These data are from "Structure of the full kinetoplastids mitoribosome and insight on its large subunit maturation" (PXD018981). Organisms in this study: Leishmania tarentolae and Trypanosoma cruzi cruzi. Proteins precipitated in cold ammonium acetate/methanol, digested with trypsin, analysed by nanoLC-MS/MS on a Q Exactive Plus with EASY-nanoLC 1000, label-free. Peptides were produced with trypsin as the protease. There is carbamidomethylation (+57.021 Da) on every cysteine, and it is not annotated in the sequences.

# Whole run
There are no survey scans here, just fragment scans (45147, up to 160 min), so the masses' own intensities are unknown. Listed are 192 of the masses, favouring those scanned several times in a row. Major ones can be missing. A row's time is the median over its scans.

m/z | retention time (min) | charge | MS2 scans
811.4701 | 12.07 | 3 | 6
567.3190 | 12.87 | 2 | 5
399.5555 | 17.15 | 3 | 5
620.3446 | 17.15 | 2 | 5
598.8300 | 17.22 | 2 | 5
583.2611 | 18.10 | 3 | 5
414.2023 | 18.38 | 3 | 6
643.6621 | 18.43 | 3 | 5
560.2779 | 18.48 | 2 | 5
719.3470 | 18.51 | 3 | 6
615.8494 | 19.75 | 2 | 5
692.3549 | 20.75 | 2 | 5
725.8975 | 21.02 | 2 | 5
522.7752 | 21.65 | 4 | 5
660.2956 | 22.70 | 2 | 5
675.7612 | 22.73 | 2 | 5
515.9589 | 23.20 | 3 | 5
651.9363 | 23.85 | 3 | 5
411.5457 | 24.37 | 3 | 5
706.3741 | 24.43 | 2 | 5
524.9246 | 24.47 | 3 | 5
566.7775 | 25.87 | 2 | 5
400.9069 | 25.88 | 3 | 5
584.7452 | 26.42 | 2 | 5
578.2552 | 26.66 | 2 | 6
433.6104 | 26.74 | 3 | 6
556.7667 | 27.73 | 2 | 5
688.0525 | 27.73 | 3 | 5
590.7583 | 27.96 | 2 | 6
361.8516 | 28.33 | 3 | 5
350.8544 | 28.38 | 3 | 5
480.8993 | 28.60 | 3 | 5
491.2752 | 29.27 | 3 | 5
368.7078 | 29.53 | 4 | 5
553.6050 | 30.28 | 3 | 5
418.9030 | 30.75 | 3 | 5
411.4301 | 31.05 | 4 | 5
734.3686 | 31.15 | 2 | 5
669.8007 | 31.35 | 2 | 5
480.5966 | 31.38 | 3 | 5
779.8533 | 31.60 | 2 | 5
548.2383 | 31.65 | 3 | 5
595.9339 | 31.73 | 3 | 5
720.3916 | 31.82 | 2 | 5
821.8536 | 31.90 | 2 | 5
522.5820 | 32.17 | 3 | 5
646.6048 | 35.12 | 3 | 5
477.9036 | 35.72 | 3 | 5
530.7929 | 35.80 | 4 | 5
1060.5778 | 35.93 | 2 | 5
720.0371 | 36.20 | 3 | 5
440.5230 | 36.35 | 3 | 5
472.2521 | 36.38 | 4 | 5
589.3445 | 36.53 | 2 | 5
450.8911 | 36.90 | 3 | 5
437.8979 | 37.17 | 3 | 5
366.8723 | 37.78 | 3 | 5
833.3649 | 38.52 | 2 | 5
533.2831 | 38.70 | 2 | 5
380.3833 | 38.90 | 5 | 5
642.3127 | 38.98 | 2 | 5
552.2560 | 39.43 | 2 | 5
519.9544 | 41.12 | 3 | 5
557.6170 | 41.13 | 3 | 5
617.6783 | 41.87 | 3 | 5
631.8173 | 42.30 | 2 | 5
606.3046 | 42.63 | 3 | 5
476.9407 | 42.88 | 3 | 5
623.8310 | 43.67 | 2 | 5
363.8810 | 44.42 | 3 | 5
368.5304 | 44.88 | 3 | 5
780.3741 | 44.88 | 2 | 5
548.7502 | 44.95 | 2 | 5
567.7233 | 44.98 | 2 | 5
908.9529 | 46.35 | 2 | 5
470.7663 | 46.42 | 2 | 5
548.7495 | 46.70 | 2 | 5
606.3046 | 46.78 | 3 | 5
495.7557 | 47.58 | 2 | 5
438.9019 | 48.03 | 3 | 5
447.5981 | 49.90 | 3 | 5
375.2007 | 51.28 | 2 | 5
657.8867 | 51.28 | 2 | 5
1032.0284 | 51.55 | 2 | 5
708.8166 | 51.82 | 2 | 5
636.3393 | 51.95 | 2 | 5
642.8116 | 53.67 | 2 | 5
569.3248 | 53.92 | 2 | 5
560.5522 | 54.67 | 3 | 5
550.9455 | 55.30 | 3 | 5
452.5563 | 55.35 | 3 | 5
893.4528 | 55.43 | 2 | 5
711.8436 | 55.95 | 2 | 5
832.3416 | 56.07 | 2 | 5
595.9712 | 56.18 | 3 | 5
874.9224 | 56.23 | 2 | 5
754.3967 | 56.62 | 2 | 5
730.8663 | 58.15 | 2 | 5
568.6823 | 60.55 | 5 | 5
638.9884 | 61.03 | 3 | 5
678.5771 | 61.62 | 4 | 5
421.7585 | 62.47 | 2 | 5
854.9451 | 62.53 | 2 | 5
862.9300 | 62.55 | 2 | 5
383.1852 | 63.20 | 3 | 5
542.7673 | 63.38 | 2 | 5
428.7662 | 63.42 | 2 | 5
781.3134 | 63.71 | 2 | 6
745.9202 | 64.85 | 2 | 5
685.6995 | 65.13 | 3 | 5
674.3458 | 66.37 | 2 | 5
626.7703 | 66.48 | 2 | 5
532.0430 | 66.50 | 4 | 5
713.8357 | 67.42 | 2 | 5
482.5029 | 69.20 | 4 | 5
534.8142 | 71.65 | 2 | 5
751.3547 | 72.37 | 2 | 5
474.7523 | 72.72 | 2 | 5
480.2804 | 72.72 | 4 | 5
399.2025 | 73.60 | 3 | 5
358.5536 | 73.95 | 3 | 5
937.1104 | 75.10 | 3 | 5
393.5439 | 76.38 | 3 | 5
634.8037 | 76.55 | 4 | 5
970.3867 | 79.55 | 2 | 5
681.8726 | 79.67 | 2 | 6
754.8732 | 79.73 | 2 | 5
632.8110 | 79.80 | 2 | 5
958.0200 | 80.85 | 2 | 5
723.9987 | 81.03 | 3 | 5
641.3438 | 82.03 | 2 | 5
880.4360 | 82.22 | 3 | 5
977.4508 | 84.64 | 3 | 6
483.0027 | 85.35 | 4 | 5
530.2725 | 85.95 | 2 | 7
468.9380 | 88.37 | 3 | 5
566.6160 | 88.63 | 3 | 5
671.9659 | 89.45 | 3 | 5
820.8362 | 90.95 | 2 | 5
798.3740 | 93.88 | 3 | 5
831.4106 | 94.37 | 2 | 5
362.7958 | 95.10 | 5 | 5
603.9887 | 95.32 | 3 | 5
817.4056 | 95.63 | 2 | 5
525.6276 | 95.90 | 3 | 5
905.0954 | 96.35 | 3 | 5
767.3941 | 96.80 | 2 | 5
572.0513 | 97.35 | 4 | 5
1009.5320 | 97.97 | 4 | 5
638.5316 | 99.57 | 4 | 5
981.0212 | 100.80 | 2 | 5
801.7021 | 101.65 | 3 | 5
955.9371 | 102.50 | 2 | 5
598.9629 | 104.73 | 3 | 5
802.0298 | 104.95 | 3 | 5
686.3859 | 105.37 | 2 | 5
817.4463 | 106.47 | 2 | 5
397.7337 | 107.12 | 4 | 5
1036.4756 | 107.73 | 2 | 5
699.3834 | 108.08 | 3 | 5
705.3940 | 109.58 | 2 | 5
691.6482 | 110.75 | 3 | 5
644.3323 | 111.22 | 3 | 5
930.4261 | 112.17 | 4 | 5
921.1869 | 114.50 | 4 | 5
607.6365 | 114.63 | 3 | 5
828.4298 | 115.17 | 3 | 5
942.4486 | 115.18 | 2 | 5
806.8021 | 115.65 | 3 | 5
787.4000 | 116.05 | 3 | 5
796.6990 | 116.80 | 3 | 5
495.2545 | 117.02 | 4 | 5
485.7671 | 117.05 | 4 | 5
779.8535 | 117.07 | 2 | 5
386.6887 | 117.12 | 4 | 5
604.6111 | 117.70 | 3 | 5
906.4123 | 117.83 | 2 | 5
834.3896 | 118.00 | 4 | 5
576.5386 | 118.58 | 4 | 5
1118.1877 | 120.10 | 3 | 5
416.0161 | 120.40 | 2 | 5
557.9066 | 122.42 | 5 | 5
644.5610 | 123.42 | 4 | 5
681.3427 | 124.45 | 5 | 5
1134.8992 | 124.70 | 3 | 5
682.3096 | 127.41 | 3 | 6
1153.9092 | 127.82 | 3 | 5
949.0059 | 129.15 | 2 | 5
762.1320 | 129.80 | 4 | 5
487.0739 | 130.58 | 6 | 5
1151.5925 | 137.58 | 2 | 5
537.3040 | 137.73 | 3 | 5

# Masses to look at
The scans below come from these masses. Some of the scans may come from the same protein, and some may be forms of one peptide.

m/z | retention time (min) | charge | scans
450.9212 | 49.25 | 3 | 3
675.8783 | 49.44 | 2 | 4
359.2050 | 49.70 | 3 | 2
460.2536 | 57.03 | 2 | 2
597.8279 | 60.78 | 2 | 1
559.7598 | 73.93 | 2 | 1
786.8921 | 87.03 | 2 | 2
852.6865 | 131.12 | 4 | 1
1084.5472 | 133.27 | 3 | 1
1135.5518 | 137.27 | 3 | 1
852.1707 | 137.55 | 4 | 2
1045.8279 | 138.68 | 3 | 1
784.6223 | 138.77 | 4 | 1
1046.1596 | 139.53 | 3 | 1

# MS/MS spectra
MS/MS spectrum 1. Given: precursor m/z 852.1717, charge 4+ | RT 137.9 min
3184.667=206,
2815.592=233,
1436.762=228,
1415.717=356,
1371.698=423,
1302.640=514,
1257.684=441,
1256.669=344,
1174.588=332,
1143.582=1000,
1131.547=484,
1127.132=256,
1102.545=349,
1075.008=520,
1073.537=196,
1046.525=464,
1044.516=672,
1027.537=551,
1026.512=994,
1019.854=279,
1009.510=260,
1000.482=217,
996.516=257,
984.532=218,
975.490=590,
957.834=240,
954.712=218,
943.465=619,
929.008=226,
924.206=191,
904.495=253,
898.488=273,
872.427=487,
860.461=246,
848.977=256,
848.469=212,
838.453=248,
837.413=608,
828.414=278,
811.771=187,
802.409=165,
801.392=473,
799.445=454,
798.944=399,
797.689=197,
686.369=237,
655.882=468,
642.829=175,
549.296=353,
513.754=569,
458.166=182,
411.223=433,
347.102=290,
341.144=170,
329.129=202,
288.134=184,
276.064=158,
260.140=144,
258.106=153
Match: IRTWEDAATVLDCTVEELQQAN[Deamidated]GHAALTYK at M+1 (prob. 0.90)
Fragment ions: 1143.582 b_10 | 1026.512 b_9-H2O | 1044.516 b_9 | 943.465 b_8 | 837.413 y_15 2+ | 975.490 y_9 | 513.754 b_9-H2O 2+ | 1075.008 y_19 2+ | 1302.640 y_12 | 872.427 b_7 | 1131.547 y_20 2+ | 801.392 b_6 | 1046.525 y_10 | 1257.684 b_11 M+1 | 411.223 y_3 | 1371.698 b_12 | 1415.717 y_13 | 1256.669 b_11 | 1174.588 y_11 | 828.414 y_15-H2O 2+ | 860.461 y_8 | 686.369 b_5 | 288.134 internal TW | 642.829 y_12-H2O 2+ | 276.064 internal DC | 260.140 internal TW-CO

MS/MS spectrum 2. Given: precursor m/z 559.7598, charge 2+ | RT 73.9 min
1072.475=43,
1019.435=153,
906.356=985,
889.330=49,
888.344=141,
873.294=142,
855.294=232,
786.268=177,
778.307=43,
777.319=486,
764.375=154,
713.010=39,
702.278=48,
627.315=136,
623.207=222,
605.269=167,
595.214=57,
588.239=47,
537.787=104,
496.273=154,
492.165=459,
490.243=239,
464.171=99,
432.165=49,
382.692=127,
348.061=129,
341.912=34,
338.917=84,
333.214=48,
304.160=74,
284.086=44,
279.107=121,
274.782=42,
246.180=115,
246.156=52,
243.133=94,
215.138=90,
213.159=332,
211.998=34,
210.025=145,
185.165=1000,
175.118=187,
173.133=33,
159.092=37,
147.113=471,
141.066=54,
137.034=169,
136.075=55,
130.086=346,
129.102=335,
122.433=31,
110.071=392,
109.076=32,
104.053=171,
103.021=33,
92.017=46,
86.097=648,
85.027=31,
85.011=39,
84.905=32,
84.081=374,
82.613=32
Match: VLEGDDWER (prob. 0.99)
Fragment ions: 185.165 a_2 | 906.356 y_7 | 86.097 L/I immonium | 777.319 y_6 | 213.159 b_2 | 490.243 y_3 | 175.118 y_1 | 605.269 y_4 | 1019.435 y_8 | 888.344 y_7-H2O | 243.133 internal LE | 215.138 internal LE-CO | 304.160 y_2 | 889.330 y_7-NH3 | 702.278 y_5-H2O | 588.239 y_4-NH3 | 159.092 W immonium

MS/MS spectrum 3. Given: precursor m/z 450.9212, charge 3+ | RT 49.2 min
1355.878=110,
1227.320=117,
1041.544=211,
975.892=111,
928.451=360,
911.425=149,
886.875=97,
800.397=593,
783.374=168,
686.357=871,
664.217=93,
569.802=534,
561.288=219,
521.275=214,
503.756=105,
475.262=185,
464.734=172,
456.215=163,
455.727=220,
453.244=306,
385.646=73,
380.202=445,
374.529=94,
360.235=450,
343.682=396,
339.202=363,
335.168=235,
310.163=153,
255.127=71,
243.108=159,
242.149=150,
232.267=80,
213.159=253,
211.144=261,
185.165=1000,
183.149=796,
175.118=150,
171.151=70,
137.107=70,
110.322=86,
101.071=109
Match: VLPLQNPNN[Deamidated]GKR (prob. 0.99)
Fragment ions: 185.165 a_2 | 686.357 y_6 | 183.149 internal LP-CO | 800.397 y_7 | 569.802 y_10 2+ | 360.235 y_3 | 380.202 y_10 3+ | 343.682 y_6 2+ | 339.202 internal PLQ | 928.451 y_8 | 453.244 internal PLQN | 211.144 internal LP | 213.159 b_2 | 335.168 y_6-NH3 2+ | 561.288 y_10-NH3 2+ | 521.275 y_9 2+ | 1041.544 y_9 | 475.262 y_4 | 464.734 y_8 2+ | 783.374 y_7-NH3 | 456.215 y_8-NH3 2+ | 243.108 internal QN | 175.118 y_1 | 242.149 internal LQ | 911.425 y_8-NH3 | 101.071 Q immonium

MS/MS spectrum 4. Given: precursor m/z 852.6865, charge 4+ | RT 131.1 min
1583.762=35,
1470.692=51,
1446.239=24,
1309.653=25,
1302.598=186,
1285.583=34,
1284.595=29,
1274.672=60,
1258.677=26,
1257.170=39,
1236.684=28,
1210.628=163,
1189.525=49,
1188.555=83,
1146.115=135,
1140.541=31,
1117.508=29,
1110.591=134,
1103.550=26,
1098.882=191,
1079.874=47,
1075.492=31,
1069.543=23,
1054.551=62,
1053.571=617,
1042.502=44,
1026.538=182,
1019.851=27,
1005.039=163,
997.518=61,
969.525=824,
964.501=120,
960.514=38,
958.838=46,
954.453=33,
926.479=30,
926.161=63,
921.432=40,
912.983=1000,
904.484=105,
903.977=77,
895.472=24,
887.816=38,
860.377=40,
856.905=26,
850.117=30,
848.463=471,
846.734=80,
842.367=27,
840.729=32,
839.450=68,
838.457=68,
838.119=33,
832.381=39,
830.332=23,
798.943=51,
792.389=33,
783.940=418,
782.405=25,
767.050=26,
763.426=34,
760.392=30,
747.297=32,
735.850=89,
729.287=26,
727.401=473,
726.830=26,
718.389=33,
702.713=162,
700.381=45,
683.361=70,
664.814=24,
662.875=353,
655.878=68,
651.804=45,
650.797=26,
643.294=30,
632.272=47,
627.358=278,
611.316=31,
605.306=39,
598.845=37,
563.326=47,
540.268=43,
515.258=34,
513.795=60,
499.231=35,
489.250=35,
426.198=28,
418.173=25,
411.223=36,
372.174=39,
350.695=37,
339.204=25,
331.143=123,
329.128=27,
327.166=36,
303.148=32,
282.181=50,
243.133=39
Match: LGCSVDDLKEANPAIEELEAGAVLNVPGGASRR (prob. 0.99)
Fragment ions: 912.983 y_18 2+ | 969.525 y_19 2+ | 1053.571 y_21 2+ | 727.401 y_15 2+ | 848.463 y_17 2+ | 783.940 y_16 2+ | 662.875 y_14 2+ | 627.358 y_13 2+ | 1098.882 y_32 3+ | 1302.598 b_12 | 1026.538 y_30 3+ | 1210.628 y_24 2+ | 1005.039 y_20 2+ | 702.713 y_21 3+ | 1146.115 y_23 2+ | 1110.591 y_22 2+ | 331.143 b_3 | 964.501 y_28 3+ | 904.484 y_18-H2O 2+ M+1 | 735.850 b_14 2+ | 1188.555 b_11 | 903.977 y_18-H2O 2+ | 683.361 y_7-NH3 | 839.450 y_17-H2O 2+ | 926.161 y_27 3+ | 997.518 y_29 3+ | 513.795 y_10 2+ | 1274.672 y_25 2+ | 1470.692 b_14 | 282.181 internal PAI | 563.326 y_11 2+ | 1079.874 y_31 3+ | 632.272 b_6 | 700.381 y_7 | 651.804 b_12 2+ | 1042.502 b_19 2+ | 540.268 internal PAIEE | 860.377 b_8 | 921.432 b_17 2+ | 832.381 a_8 | 243.133 internal IE | 372.174 internal IEE | 887.816 y_26 3+ | 960.514 y_19-H2O 2+ | 598.845 y_12 2+ | 350.695 y_7 2+ | 411.223 internal PAIE | 1583.762 b_15 | 499.231 b_5-H2O | 1285.583 b_12-NH3 | 792.389 b_15 2+ | 718.389 y_15-H2O 2+ | 747.297 b_7 | 303.148 a_3 | 850.117 y_25 3+ | 643.294 b_12-NH3 2+ | 1284.595 b_12-H2O | 1117.508 b_10 | 1236.684 y_13-NH3 | 842.367 b_8-H2O | 856.905 b_16 2+ | 729.287 b_7-H2O | 418.173 b_4 | 895.472 y_9-H2O | 1446.239 y_28 2+

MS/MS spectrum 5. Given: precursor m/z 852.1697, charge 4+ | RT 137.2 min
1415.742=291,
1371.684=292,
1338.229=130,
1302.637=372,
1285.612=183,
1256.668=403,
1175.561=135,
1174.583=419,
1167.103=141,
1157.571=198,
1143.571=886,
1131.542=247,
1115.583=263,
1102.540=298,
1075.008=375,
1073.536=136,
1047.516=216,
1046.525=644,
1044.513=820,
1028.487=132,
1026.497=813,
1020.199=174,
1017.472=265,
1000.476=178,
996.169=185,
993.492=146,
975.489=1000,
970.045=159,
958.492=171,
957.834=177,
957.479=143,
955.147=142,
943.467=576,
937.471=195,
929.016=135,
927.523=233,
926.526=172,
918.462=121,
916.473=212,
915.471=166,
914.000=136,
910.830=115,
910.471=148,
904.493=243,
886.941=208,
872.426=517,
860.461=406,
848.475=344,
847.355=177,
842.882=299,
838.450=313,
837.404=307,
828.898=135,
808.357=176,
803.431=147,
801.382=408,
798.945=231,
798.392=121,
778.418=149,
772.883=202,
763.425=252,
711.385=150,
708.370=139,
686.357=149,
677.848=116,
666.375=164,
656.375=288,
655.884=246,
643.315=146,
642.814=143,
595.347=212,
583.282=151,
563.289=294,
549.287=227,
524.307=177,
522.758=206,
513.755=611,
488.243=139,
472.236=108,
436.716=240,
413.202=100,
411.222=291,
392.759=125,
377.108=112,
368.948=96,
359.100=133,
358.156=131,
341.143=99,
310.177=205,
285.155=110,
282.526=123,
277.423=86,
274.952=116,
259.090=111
Match: IRTWEDAATVLDCTVEELQQAN[Deamidated]GHAALTYK at M+1 (prob. 0.90)
Fragment ions: 975.489 y_9 | 1143.571 b_10 | 1044.513 b_9 | 1026.497 b_9-H2O | 1046.525 y_10 | 513.755 b_9-H2O 2+ | 943.467 b_8 | 872.426 b_7 | 1174.583 y_11 | 801.382 b_6 | 860.461 y_8 | 1256.668 b_11 | 1075.008 y_19 2+ | 1302.637 y_12 | 837.404 y_15 2+ | 563.289 b_10-H2O 2+ | 1371.684 b_12 | 411.222 y_3 | 1415.742 y_13 | 1017.472 y_18 2+ | 1115.583 a_10 | 1131.542 y_20 2+ | 436.716 b_7 2+ | 916.473 a_8 M+1 | 595.347 y_5 | 886.941 y_16 2+ | 522.758 b_9 2+ | 310.177 y_2 | 772.883 y_14 2+ | 1157.571 y_11-NH3 | 937.471 y_17 2+ | 1285.612 y_12-NH3 | 524.307 y_4 | 915.471 a_8 | 666.375 y_6 | 686.357 b_5 | 803.431 y_7 | 643.315 y_12-NH3 2+ | 957.479 y_9-H2O | 642.814 y_12-H2O 2+ | 708.370 y_13 2+ | 488.243 y_9 2+ | 828.898 y_15-NH3 2+ | 677.848 b_12-NH3 2+ | 259.090 internal EE | 472.236 b_8 2+

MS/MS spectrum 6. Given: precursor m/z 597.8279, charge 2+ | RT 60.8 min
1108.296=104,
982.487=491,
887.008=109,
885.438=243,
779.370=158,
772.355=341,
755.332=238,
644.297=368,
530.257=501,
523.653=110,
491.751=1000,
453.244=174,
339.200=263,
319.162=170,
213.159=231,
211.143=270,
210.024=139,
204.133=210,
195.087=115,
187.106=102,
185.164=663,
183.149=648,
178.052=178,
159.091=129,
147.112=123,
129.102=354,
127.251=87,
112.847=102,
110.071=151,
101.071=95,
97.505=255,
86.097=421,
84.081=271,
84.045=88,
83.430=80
Compared with scan 3, the neutral mass is about 156.10 Da lighter. Recurring here: scan 3's b_2. Shifted by that mass: scan 3's y_3 to 204.133 (y_2 here), y_4 to 319.162 (y_3 here), y_6 to 530.257 (y_5 here), y_7 to 644.297 (y_6 here), y_8 to 772.355 (y_7 here).
Match: VLPLQNPNN[Deamidated]GK (prob. 0.98)
Fragment ions: 491.751 y_9 2+ | 185.164 a_2 | 183.149 internal LP-CO | 530.257 y_5 | 982.487 y_9 | 86.097 L/I immonium | 644.297 y_6 | 129.102 y_1-H2O | 772.355 y_7 | 84.081 K-NH3 immonium | 211.143 internal LP | 339.200 internal PLQ | 885.438 y_8 | 755.332 y_7-NH3 | 213.159 b_2 | 204.133 y_2 | 453.244 internal PLQN | 319.162 y_3 | 147.112 y_1 | 187.106 y_2-NH3 | 101.071 Q immonium | 84.045 Q-NH3 immonium

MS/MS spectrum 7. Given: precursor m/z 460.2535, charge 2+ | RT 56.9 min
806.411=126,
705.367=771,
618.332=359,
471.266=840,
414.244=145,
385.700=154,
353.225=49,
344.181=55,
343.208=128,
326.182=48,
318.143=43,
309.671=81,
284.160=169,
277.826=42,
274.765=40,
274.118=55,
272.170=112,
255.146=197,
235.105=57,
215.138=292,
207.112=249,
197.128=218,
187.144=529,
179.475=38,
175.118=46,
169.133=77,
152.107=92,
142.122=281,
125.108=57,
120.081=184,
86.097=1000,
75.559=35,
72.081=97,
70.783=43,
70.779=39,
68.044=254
Match: LTSFGAAPR (prob. 0.99)
Fragment ions: 86.097 L/I immonium | 471.266 y_5 | 705.367 y_7 | 187.144 a_2 | 618.332 y_6 | 215.138 b_2 | 207.112 internal SF-CO | 197.128 b_2-H2O | 255.146 y_2-NH3 | 120.081 F immonium | 284.160 b_3-H2O | 414.244 y_4 | 343.208 y_3 | 806.411 y_8 | 272.170 y_2 | 309.671 y_6 2+ | 235.105 internal SF | 344.181 y_7-H2O 2+ | 326.182 y_3-NH3 | 175.118 y_1

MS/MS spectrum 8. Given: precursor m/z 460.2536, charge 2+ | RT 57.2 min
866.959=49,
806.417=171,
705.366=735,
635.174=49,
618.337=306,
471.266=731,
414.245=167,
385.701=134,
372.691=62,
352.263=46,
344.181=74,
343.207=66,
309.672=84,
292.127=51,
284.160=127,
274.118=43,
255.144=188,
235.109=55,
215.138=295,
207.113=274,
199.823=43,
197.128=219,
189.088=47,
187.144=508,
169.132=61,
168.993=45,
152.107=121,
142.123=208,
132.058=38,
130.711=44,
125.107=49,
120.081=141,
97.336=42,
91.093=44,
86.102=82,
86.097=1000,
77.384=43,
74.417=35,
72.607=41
Same precursor as scan 7 and at about the same time. Recurring here: scan 7's b_2, y_3, y_4, y_5, y_6, y_6 2+, y_7 and y_8.
Match: LTSFGAAPR (prob. 0.99)
Fragment ions: 86.097 L/I immonium | 705.366 y_7 | 471.266 y_5 | 187.144 a_2 | 618.337 y_6 | 215.138 b_2 | 207.113 internal SF-CO | 197.128 b_2-H2O | 255.144 y_2-NH3 | 806.417 y_8 | 414.245 y_4 | 120.081 F immonium | 284.160 b_3-H2O | 309.672 y_6 2+ | 344.181 y_7-H2O 2+ | 343.207 y_3 | 235.109 internal SF | 292.127 internal SFG | 189.088 internal TS | 274.118 internal SFG-H2O

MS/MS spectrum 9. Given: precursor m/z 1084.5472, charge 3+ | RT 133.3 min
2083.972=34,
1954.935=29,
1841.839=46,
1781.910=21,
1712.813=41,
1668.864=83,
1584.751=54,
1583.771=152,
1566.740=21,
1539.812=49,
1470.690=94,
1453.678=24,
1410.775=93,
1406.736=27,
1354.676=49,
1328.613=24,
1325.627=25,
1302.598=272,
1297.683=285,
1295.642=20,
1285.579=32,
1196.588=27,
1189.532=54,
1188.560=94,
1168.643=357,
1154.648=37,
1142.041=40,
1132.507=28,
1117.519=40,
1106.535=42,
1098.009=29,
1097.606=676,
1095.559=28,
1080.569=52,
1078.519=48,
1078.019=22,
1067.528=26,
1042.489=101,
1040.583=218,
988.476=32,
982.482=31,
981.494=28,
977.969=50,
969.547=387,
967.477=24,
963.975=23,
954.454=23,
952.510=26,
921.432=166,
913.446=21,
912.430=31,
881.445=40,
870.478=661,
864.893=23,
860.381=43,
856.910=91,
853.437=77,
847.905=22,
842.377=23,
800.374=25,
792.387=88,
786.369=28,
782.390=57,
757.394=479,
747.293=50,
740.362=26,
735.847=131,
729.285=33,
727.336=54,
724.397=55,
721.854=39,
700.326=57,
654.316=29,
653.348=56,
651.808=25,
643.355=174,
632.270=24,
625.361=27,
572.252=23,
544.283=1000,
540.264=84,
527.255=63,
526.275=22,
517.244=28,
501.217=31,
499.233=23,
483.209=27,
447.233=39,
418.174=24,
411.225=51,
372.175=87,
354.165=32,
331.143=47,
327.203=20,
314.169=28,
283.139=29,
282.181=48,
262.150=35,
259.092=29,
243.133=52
Against scan 4, the neutral mass is about 156.10 Da lighter. The peaks in common include scan 4's b_12 2+, b_14, b_14 2+, b_15, b_15 2+, b_16 2+, b_17 2+ and b_19 2+. Moved by the same mass: that scan's y_7 to 544.283 (y_6 here).
Match: LGCSVDDLKEANPAIEELEAGAVLNVPGGASR (prob. 0.99)
Fragment ions: 544.283 y_6 | 1097.606 y_12 | 870.478 y_9 | 757.394 y_8 | 969.547 y_10 | 1168.643 y_13 | 1297.683 y_14 | 1302.598 b_12 | 1040.583 y_11 | 643.355 y_7 | 921.432 b_17 2+ | 1583.771 b_15 | 735.847 b_14 2+ | 1042.489 b_19 2+ | 1470.690 b_14 | 1188.560 b_11 | 1410.775 y_15 | 856.910 b_16 2+ | 792.387 b_15 2+ | 372.175 internal IEE | 540.264 internal PAIEE | 1668.864 y_17 | 527.255 y_6-NH3 | 700.326 b_13 2+ | 653.348 internal PAIEEL | 727.336 b_14-NH3 2+ | 243.133 internal IE | 1080.569 y_12-NH3 | 411.225 internal PAIE | 747.293 b_7 | 977.969 b_18 2+ | 1539.812 y_16 | 1354.676 b_26 2+ | 282.181 internal PAI | 1078.519 b_20 2+ M+1 | 331.143 b_3 | 1841.839 b_17 | 860.381 b_8 | 1106.535 b_21 2+ | 1712.813 b_16 | 1117.519 b_10 | 1142.041 b_22 2+ | 447.233 y_5 | 262.150 y_2 | 2083.972 b_19 | 729.285 b_7-H2O | 354.165 internal IEE-H2O | 988.476 b_9 | 1285.579 b_12-NH3 | 912.430 b_17-H2O 2+ | 501.217 internal EELE | 259.092 internal EE | 1954.935 b_18 | 1098.009 b_21-NH3 2+ | 283.139 internal ANP | 517.244 b_5 | 314.169 internal AIE | 740.362 y_8-NH3 | 952.510 y_10-NH3 | 651.808 b_12 2+ | 418.174 b_4 | 632.270 b_6 | 499.233 b_5-H2O | 842.377 b_8-H2O | 847.905 b_16-H2O 2+ | 1078.019 b_20 2+ | 526.275 y_6-H2O | 1566.740 b_15-NH3 | 327.203 internal VLN

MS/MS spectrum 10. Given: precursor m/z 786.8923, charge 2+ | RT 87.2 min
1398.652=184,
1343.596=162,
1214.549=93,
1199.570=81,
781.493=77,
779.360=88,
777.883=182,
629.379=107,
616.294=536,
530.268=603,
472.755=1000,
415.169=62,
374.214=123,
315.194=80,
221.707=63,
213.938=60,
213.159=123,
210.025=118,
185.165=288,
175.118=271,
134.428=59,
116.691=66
Match: VLEGDDWERVAQR (prob. 0.99)
Fragment ions: 472.755 y_7 2+ | 530.268 y_8 2+ | 616.294 y_10 2+ | 185.165 a_2 | 175.118 y_1 | 1398.652 b_12 | 777.883 precursor-H2O 2+ | 1343.596 y_11-NH3 | 374.214 y_3 | 213.159 b_2 | 629.379 y_5 | 1214.549 y_10-NH3 | 1199.570 b_10

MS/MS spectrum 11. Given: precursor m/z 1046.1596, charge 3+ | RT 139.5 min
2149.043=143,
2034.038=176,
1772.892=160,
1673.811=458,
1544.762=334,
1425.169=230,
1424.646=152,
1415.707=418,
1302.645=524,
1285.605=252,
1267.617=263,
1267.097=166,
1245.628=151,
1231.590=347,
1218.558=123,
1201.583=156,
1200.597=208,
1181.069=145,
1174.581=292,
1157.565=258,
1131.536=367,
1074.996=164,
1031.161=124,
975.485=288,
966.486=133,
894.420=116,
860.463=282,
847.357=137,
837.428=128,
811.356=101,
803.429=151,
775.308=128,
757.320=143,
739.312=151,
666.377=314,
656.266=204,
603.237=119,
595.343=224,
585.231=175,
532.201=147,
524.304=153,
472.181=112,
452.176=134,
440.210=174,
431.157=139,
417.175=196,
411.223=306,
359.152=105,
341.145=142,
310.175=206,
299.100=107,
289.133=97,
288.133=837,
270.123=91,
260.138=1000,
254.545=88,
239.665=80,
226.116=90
Match: TWEDAATVLDCTVEELQQAN[Deamidated]GHAALTYK at M+1 (prob. 0.90)
Fragment ions: 260.138 a_2 | 288.133 b_2 | 1302.645 y_12 | 1673.811 y_15 | 1415.707 y_13 | 1131.536 y_20 2+ | 1231.590 y_22 2+ | 1544.762 y_14 | 666.377 y_6 | 411.223 y_3 | 1174.581 y_11 | 975.485 y_9 | 860.463 y_8 | 1157.565 y_11-NH3 | 1285.605 y_12-NH3 | 595.343 y_5 | 310.175 y_2 | 656.266 b_6-H2O | 417.175 b_3 | 585.231 b_5-H2O | 1267.097 y_23 2+ | 1074.996 y_19 2+ | 1772.892 y_16 | 524.304 y_4 | 1424.646 y_26 2+ | 803.429 y_7 | 532.201 b_4 | 1181.069 y_21 2+ | 757.320 b_7-H2O | 431.157 internal WED | 603.237 b_5 | 359.152 internal DAAT | 270.123 b_2-H2O

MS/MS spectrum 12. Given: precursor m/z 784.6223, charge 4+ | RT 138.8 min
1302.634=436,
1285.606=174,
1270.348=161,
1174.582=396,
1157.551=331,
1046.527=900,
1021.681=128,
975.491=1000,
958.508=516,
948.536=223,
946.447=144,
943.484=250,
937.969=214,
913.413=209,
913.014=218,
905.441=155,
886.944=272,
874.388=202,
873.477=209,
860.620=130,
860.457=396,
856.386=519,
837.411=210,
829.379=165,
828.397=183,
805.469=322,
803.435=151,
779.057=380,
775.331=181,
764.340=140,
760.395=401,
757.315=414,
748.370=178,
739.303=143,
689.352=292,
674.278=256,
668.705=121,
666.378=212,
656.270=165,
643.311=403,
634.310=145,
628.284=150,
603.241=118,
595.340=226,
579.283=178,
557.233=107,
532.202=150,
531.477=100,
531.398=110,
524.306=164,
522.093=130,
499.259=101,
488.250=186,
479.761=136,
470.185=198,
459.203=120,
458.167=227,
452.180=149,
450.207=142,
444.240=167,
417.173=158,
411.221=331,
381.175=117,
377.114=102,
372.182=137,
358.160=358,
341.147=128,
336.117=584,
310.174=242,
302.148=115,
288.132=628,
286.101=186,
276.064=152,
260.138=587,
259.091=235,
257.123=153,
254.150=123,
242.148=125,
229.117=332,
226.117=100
Match: TWEDAATVLDCTVEELQQAN[Deamidated]GHAALTYK (prob. 0.99)
Fragment ions: 975.491 y_9 | 1046.527 y_10 | 288.132 b_2 | 260.138 a_2 | 856.386 b_8-H2O | 1302.634 y_12 | 757.315 b_7-H2O | 643.311 y_12-NH3 2+ | 860.457 y_8 | 1174.582 y_11 | 358.160 internal VEE | 229.117 internal LD | 411.221 y_3 | 1157.551 y_11-NH3 | 886.944 y_16 2+ | 674.278 b_6 | 310.174 y_2 | 259.091 internal EE | 595.340 y_5 | 666.378 y_6 | 837.411 y_15 2+ | 874.388 b_8 | 488.250 y_9 2+ | 828.397 y_15-H2O 2+ | 775.331 b_7 | 579.283 y_11-NH3 2+ | 1285.606 y_12-NH3 | 656.270 b_6-H2O | 524.306 y_4 | 417.173 b_3 | 257.123 internal QQ | 276.064 internal DC | 803.435 y_7 | 532.202 b_4 | 242.148 internal LQ | 603.241 b_5 | 377.114 internal DCT

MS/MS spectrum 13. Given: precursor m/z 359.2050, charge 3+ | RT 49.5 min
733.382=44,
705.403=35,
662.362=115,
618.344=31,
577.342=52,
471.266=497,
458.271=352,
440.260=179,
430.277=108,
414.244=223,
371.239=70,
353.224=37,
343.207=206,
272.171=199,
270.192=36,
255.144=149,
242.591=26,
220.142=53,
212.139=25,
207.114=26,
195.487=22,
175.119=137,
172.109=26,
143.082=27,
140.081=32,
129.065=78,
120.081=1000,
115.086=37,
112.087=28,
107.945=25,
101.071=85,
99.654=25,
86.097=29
Compared with scan 8, this peptide measures about 156.10 Da heavier. The peaks in common include scan 8's y_3, y_4 and y_5. Moved by the same mass: that scan's b_2 to 371.239 (b_3 here).
Match: RLTSFGAAPR (prob. 0.99)
Fragment ions: 120.081 F immonium | 471.266 y_5 | 458.271 b_4 | 414.244 y_4 | 343.207 y_3 | 272.171 y_2 | 440.260 b_4-H2O | 255.144 y_2-NH3 | 175.119 y_1 | 662.362 b_6 | 430.277 a_4 | 101.071 internal GA-CO | 129.065 internal GA | 371.239 b_3 | 353.224 b_3-H2O | 115.086 internal AA-CO | 270.192 b_2 | 86.097 L/I immonium | 112.087 R-NH3 immonium | 143.082 internal AA | 172.109 y_3 2+

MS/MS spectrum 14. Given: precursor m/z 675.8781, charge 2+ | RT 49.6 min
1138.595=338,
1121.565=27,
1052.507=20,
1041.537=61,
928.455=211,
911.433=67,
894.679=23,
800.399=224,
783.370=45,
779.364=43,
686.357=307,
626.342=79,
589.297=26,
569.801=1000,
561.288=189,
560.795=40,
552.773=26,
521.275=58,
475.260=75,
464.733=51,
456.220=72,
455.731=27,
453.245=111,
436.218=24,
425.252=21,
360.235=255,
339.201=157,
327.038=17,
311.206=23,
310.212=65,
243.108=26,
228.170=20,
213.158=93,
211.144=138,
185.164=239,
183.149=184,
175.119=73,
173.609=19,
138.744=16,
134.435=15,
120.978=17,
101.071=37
Same neutral mass as scan 3, at another charge and at about the same time. The peaks in common include that scan's y_4, y_6, y_7, y_8, y_8 2+, y_9, y_9 2+ and y_10 2+.
Match: VLPLQNPNN[Deamidated]GKR (prob. 0.99)
Fragment ions: 569.801 y_10 2+ | 1138.595 y_10 | 686.357 y_6 | 360.235 y_3 | 185.164 a_2 | 800.399 y_7 | 928.455 y_8 | 561.288 y_10-NH3 2+ | 183.149 internal LP-CO | 339.201 internal PLQ | 211.144 internal LP | 453.245 internal PLQN | 213.158 b_2 | 626.342 y_11 2+ | 475.260 y_4 | 175.119 y_1 | 456.220 y_8-NH3 2+ | 911.433 y_8-NH3 | 310.212 b_3 | 1041.537 y_9 | 521.275 y_9 2+ | 464.733 y_8 2+ | 783.370 y_7-NH3 | 101.071 Q immonium | 1121.565 y_10-NH3 | 243.108 internal QN

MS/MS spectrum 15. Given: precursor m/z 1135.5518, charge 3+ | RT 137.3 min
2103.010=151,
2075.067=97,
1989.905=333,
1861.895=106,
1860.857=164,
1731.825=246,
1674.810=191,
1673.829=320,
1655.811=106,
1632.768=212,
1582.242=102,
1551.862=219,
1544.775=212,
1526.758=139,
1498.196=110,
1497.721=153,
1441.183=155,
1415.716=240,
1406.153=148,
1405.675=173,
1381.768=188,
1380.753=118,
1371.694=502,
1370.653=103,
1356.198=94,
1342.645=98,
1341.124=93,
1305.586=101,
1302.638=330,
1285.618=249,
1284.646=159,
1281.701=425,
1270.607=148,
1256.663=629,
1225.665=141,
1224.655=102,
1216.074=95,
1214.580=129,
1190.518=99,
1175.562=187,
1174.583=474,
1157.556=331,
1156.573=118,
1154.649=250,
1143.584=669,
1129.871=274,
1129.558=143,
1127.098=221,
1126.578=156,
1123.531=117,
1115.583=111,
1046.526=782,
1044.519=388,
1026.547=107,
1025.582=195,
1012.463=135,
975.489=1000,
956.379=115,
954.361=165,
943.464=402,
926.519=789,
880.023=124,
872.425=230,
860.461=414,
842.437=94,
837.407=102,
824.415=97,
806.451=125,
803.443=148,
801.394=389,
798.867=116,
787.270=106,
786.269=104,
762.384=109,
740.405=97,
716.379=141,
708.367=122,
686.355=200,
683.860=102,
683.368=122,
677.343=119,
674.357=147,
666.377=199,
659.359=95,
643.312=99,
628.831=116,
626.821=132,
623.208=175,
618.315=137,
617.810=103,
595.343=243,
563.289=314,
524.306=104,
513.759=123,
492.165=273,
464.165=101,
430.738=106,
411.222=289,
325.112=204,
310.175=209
Against scan 12, this peptide measures about 269.17 Da heavier. Shared peaks include that scan's y_6, y_7, y_8, y_9, y_10, y_11, y_12 and y_15 2+. Moved by the same mass: that scan's b_3 to 686.355 (b_5 here), b_4 to 801.394 (b_6 here), b_5 to 872.425 (b_7 here), b_6 to 943.464 (b_8 here), b_7 to 1044.519 (b_9 here).
Match: IRTWEDAATVLDCTVEELQQAN[Deamidated]GHAALTYK (prob. 0.99)
Fragment ions: 975.489 y_9 | 1046.526 y_10 | 1143.584 b_10 | 1256.663 b_11 | 1371.694 b_12 | 1174.583 y_11 | 860.461 y_8 | 943.464 b_8 | 801.394 b_6 | 1044.519 b_9 | 1989.905 b_17 | 1157.556 y_11-NH3 | 1302.638 y_12 | 1673.829 y_15 | 563.289 b_10-H2O 2+ | 411.222 y_3 | 1129.871 precursor-NH3 3+ | 1285.618 y_12-NH3 | 1731.825 b_15 | 595.343 y_5 | 1415.716 y_13 | 872.425 b_7 | 1544.775 y_14 | 1632.768 b_14 | 310.175 y_2 | 686.355 b_5 | 666.377 y_6 | 1405.675 b_25 2+ | 1860.857 b_16 | 1284.646 y_12-H2O | 1441.183 b_26 2+ | 1497.721 b_27 2+ | 2103.010 b_18 | 803.443 y_7 | 1129.558 precursor-H2O 3+ | 1526.758 y_14-H2O | 513.759 b_9-H2O 2+ | 708.367 y_13 2+ | 677.343 b_12-H2O 2+ | 1156.573 y_11-H2O | 628.831 b_11 2+ | 1115.583 a_10 | 430.738 y_8 2+ | 1655.811 y_15-H2O | 524.306 y_4 | 837.407 y_15 2+ | 643.312 y_12-NH3 2+ | 842.437 y_8-H2O

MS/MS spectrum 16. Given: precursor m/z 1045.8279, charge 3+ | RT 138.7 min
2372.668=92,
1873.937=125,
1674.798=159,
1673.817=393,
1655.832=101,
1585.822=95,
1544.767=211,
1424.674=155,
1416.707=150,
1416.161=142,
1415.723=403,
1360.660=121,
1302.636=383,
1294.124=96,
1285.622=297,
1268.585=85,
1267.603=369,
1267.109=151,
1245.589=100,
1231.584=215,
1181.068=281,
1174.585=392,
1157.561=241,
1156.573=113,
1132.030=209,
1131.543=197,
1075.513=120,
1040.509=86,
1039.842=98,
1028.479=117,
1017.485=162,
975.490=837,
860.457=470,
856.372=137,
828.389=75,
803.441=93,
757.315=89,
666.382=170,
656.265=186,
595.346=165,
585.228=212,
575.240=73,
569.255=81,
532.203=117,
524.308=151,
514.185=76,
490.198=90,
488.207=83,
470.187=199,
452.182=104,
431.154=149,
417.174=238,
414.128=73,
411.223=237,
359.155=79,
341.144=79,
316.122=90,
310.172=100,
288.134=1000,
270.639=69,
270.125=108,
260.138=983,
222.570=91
The same neutral mass as scan 12, in a different charge state and at about the same time. Recurring here: that scan's y_4, y_5, y_6, y_7, y_8, y_9, y_11 and y_12.
Match: TWEDAATVLDCTVEELQQAN[Deamidated]GHAALTYK (prob. 0.99)
Fragment ions: 288.134 b_2 | 260.138 a_2 | 975.490 y_9 | 860.457 y_8 | 1415.723 y_13 | 1673.817 y_15 | 1174.585 y_11 | 1302.636 y_12 | 1267.603 y_23 2+ M+1 | 1285.622 y_12-NH3 | 1181.068 y_21 2+ | 1157.561 y_11-NH3 | 417.174 b_3 | 411.223 y_3 | 1231.584 y_22 2+ | 585.228 b_5-H2O | 1544.767 y_14 | 1131.543 y_20 2+ | 656.265 b_6-H2O | 666.382 y_6 | 595.346 y_5 | 1017.485 y_18 2+ | 1424.674 y_26 2+ | 1267.109 y_23 2+ | 524.308 y_4 | 431.154 internal WED | 1416.161 y_26-NH3 2+ | 856.372 b_8-H2O | 1873.937 y_17 | 532.203 b_4 | 1156.573 y_11-H2O | 270.125 b_2-H2O | 1655.832 y_15-H2O | 310.172 y_2 | 1294.124 y_24-NH3 2+ | 803.441 y_7 | 490.198 internal LDCT | 757.315 b_7-H2O | 359.155 internal DAAT | 514.185 b_4-H2O | 828.389 y_15-H2O 2+

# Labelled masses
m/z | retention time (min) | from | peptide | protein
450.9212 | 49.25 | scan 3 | VLPLQNPNN[Deamidated]GKR | LysM domain-containing protein (Q4DEM5)
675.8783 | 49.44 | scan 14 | VLPLQNPNN[Deamidated]GKR | LysM domain-containing protein (Q4DEM5)
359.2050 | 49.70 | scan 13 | RLTSFGAAPR | LysM domain-containing protein (Q4DEM5)
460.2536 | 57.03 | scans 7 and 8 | LTSFGAAPR | LysM domain-containing protein (Q4DEM5)
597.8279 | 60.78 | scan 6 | VLPLQNPNN[Deamidated]GK | LysM domain-containing protein (Q4DEM5)
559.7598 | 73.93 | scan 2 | VLEGDDWER | LysM domain-containing protein (Q4DEM5)
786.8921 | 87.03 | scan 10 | VLEGDDWERVAQR | LysM domain-containing protein (Q4DEM5)
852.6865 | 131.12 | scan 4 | LGCSVDDLKEANPAIEELEAGAVLNVPGGASRR | LysM domain-containing protein (Q4DEM5)
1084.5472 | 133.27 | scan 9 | LGCSVDDLKEANPAIEELEAGAVLNVPGGASR | LysM domain-containing protein (Q4DEM5)
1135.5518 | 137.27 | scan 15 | IRTWEDAATVLDCTVEELQQAN[Deamidated]GHAALTYK | LysM domain-containing protein (Q4DEM5)
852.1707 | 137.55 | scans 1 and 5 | IRTWEDAATVLDCTVEELQQAN[Deamidated]GHAALTYK at M+1 | LysM domain-containing protein (Q4DEM5)
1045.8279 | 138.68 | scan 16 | TWEDAATVLDCTVEELQQAN[Deamidated]GHAALTYK | LysM domain-containing protein (Q4DEM5)
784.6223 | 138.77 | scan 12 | TWEDAATVLDCTVEELQQAN[Deamidated]GHAALTYK | LysM domain-containing protein (Q4DEM5)
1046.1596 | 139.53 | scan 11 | TWEDAATVLDCTVEELQQAN[Deamidated]GHAALTYK at M+1 | LysM domain-containing protein (Q4DEM5)

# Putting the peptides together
- Scans 1, 2, 3, 4, 5, 6, 7, 8, 9, 10, 11, 12, 13, 14, 15 and 16: 10 peptides of LysM domain-containing protein (Tc00.1047053507941.10, Q4DEM5, Trypanosoma cruzi). These scans cover residues 485-581 of its 818 residues.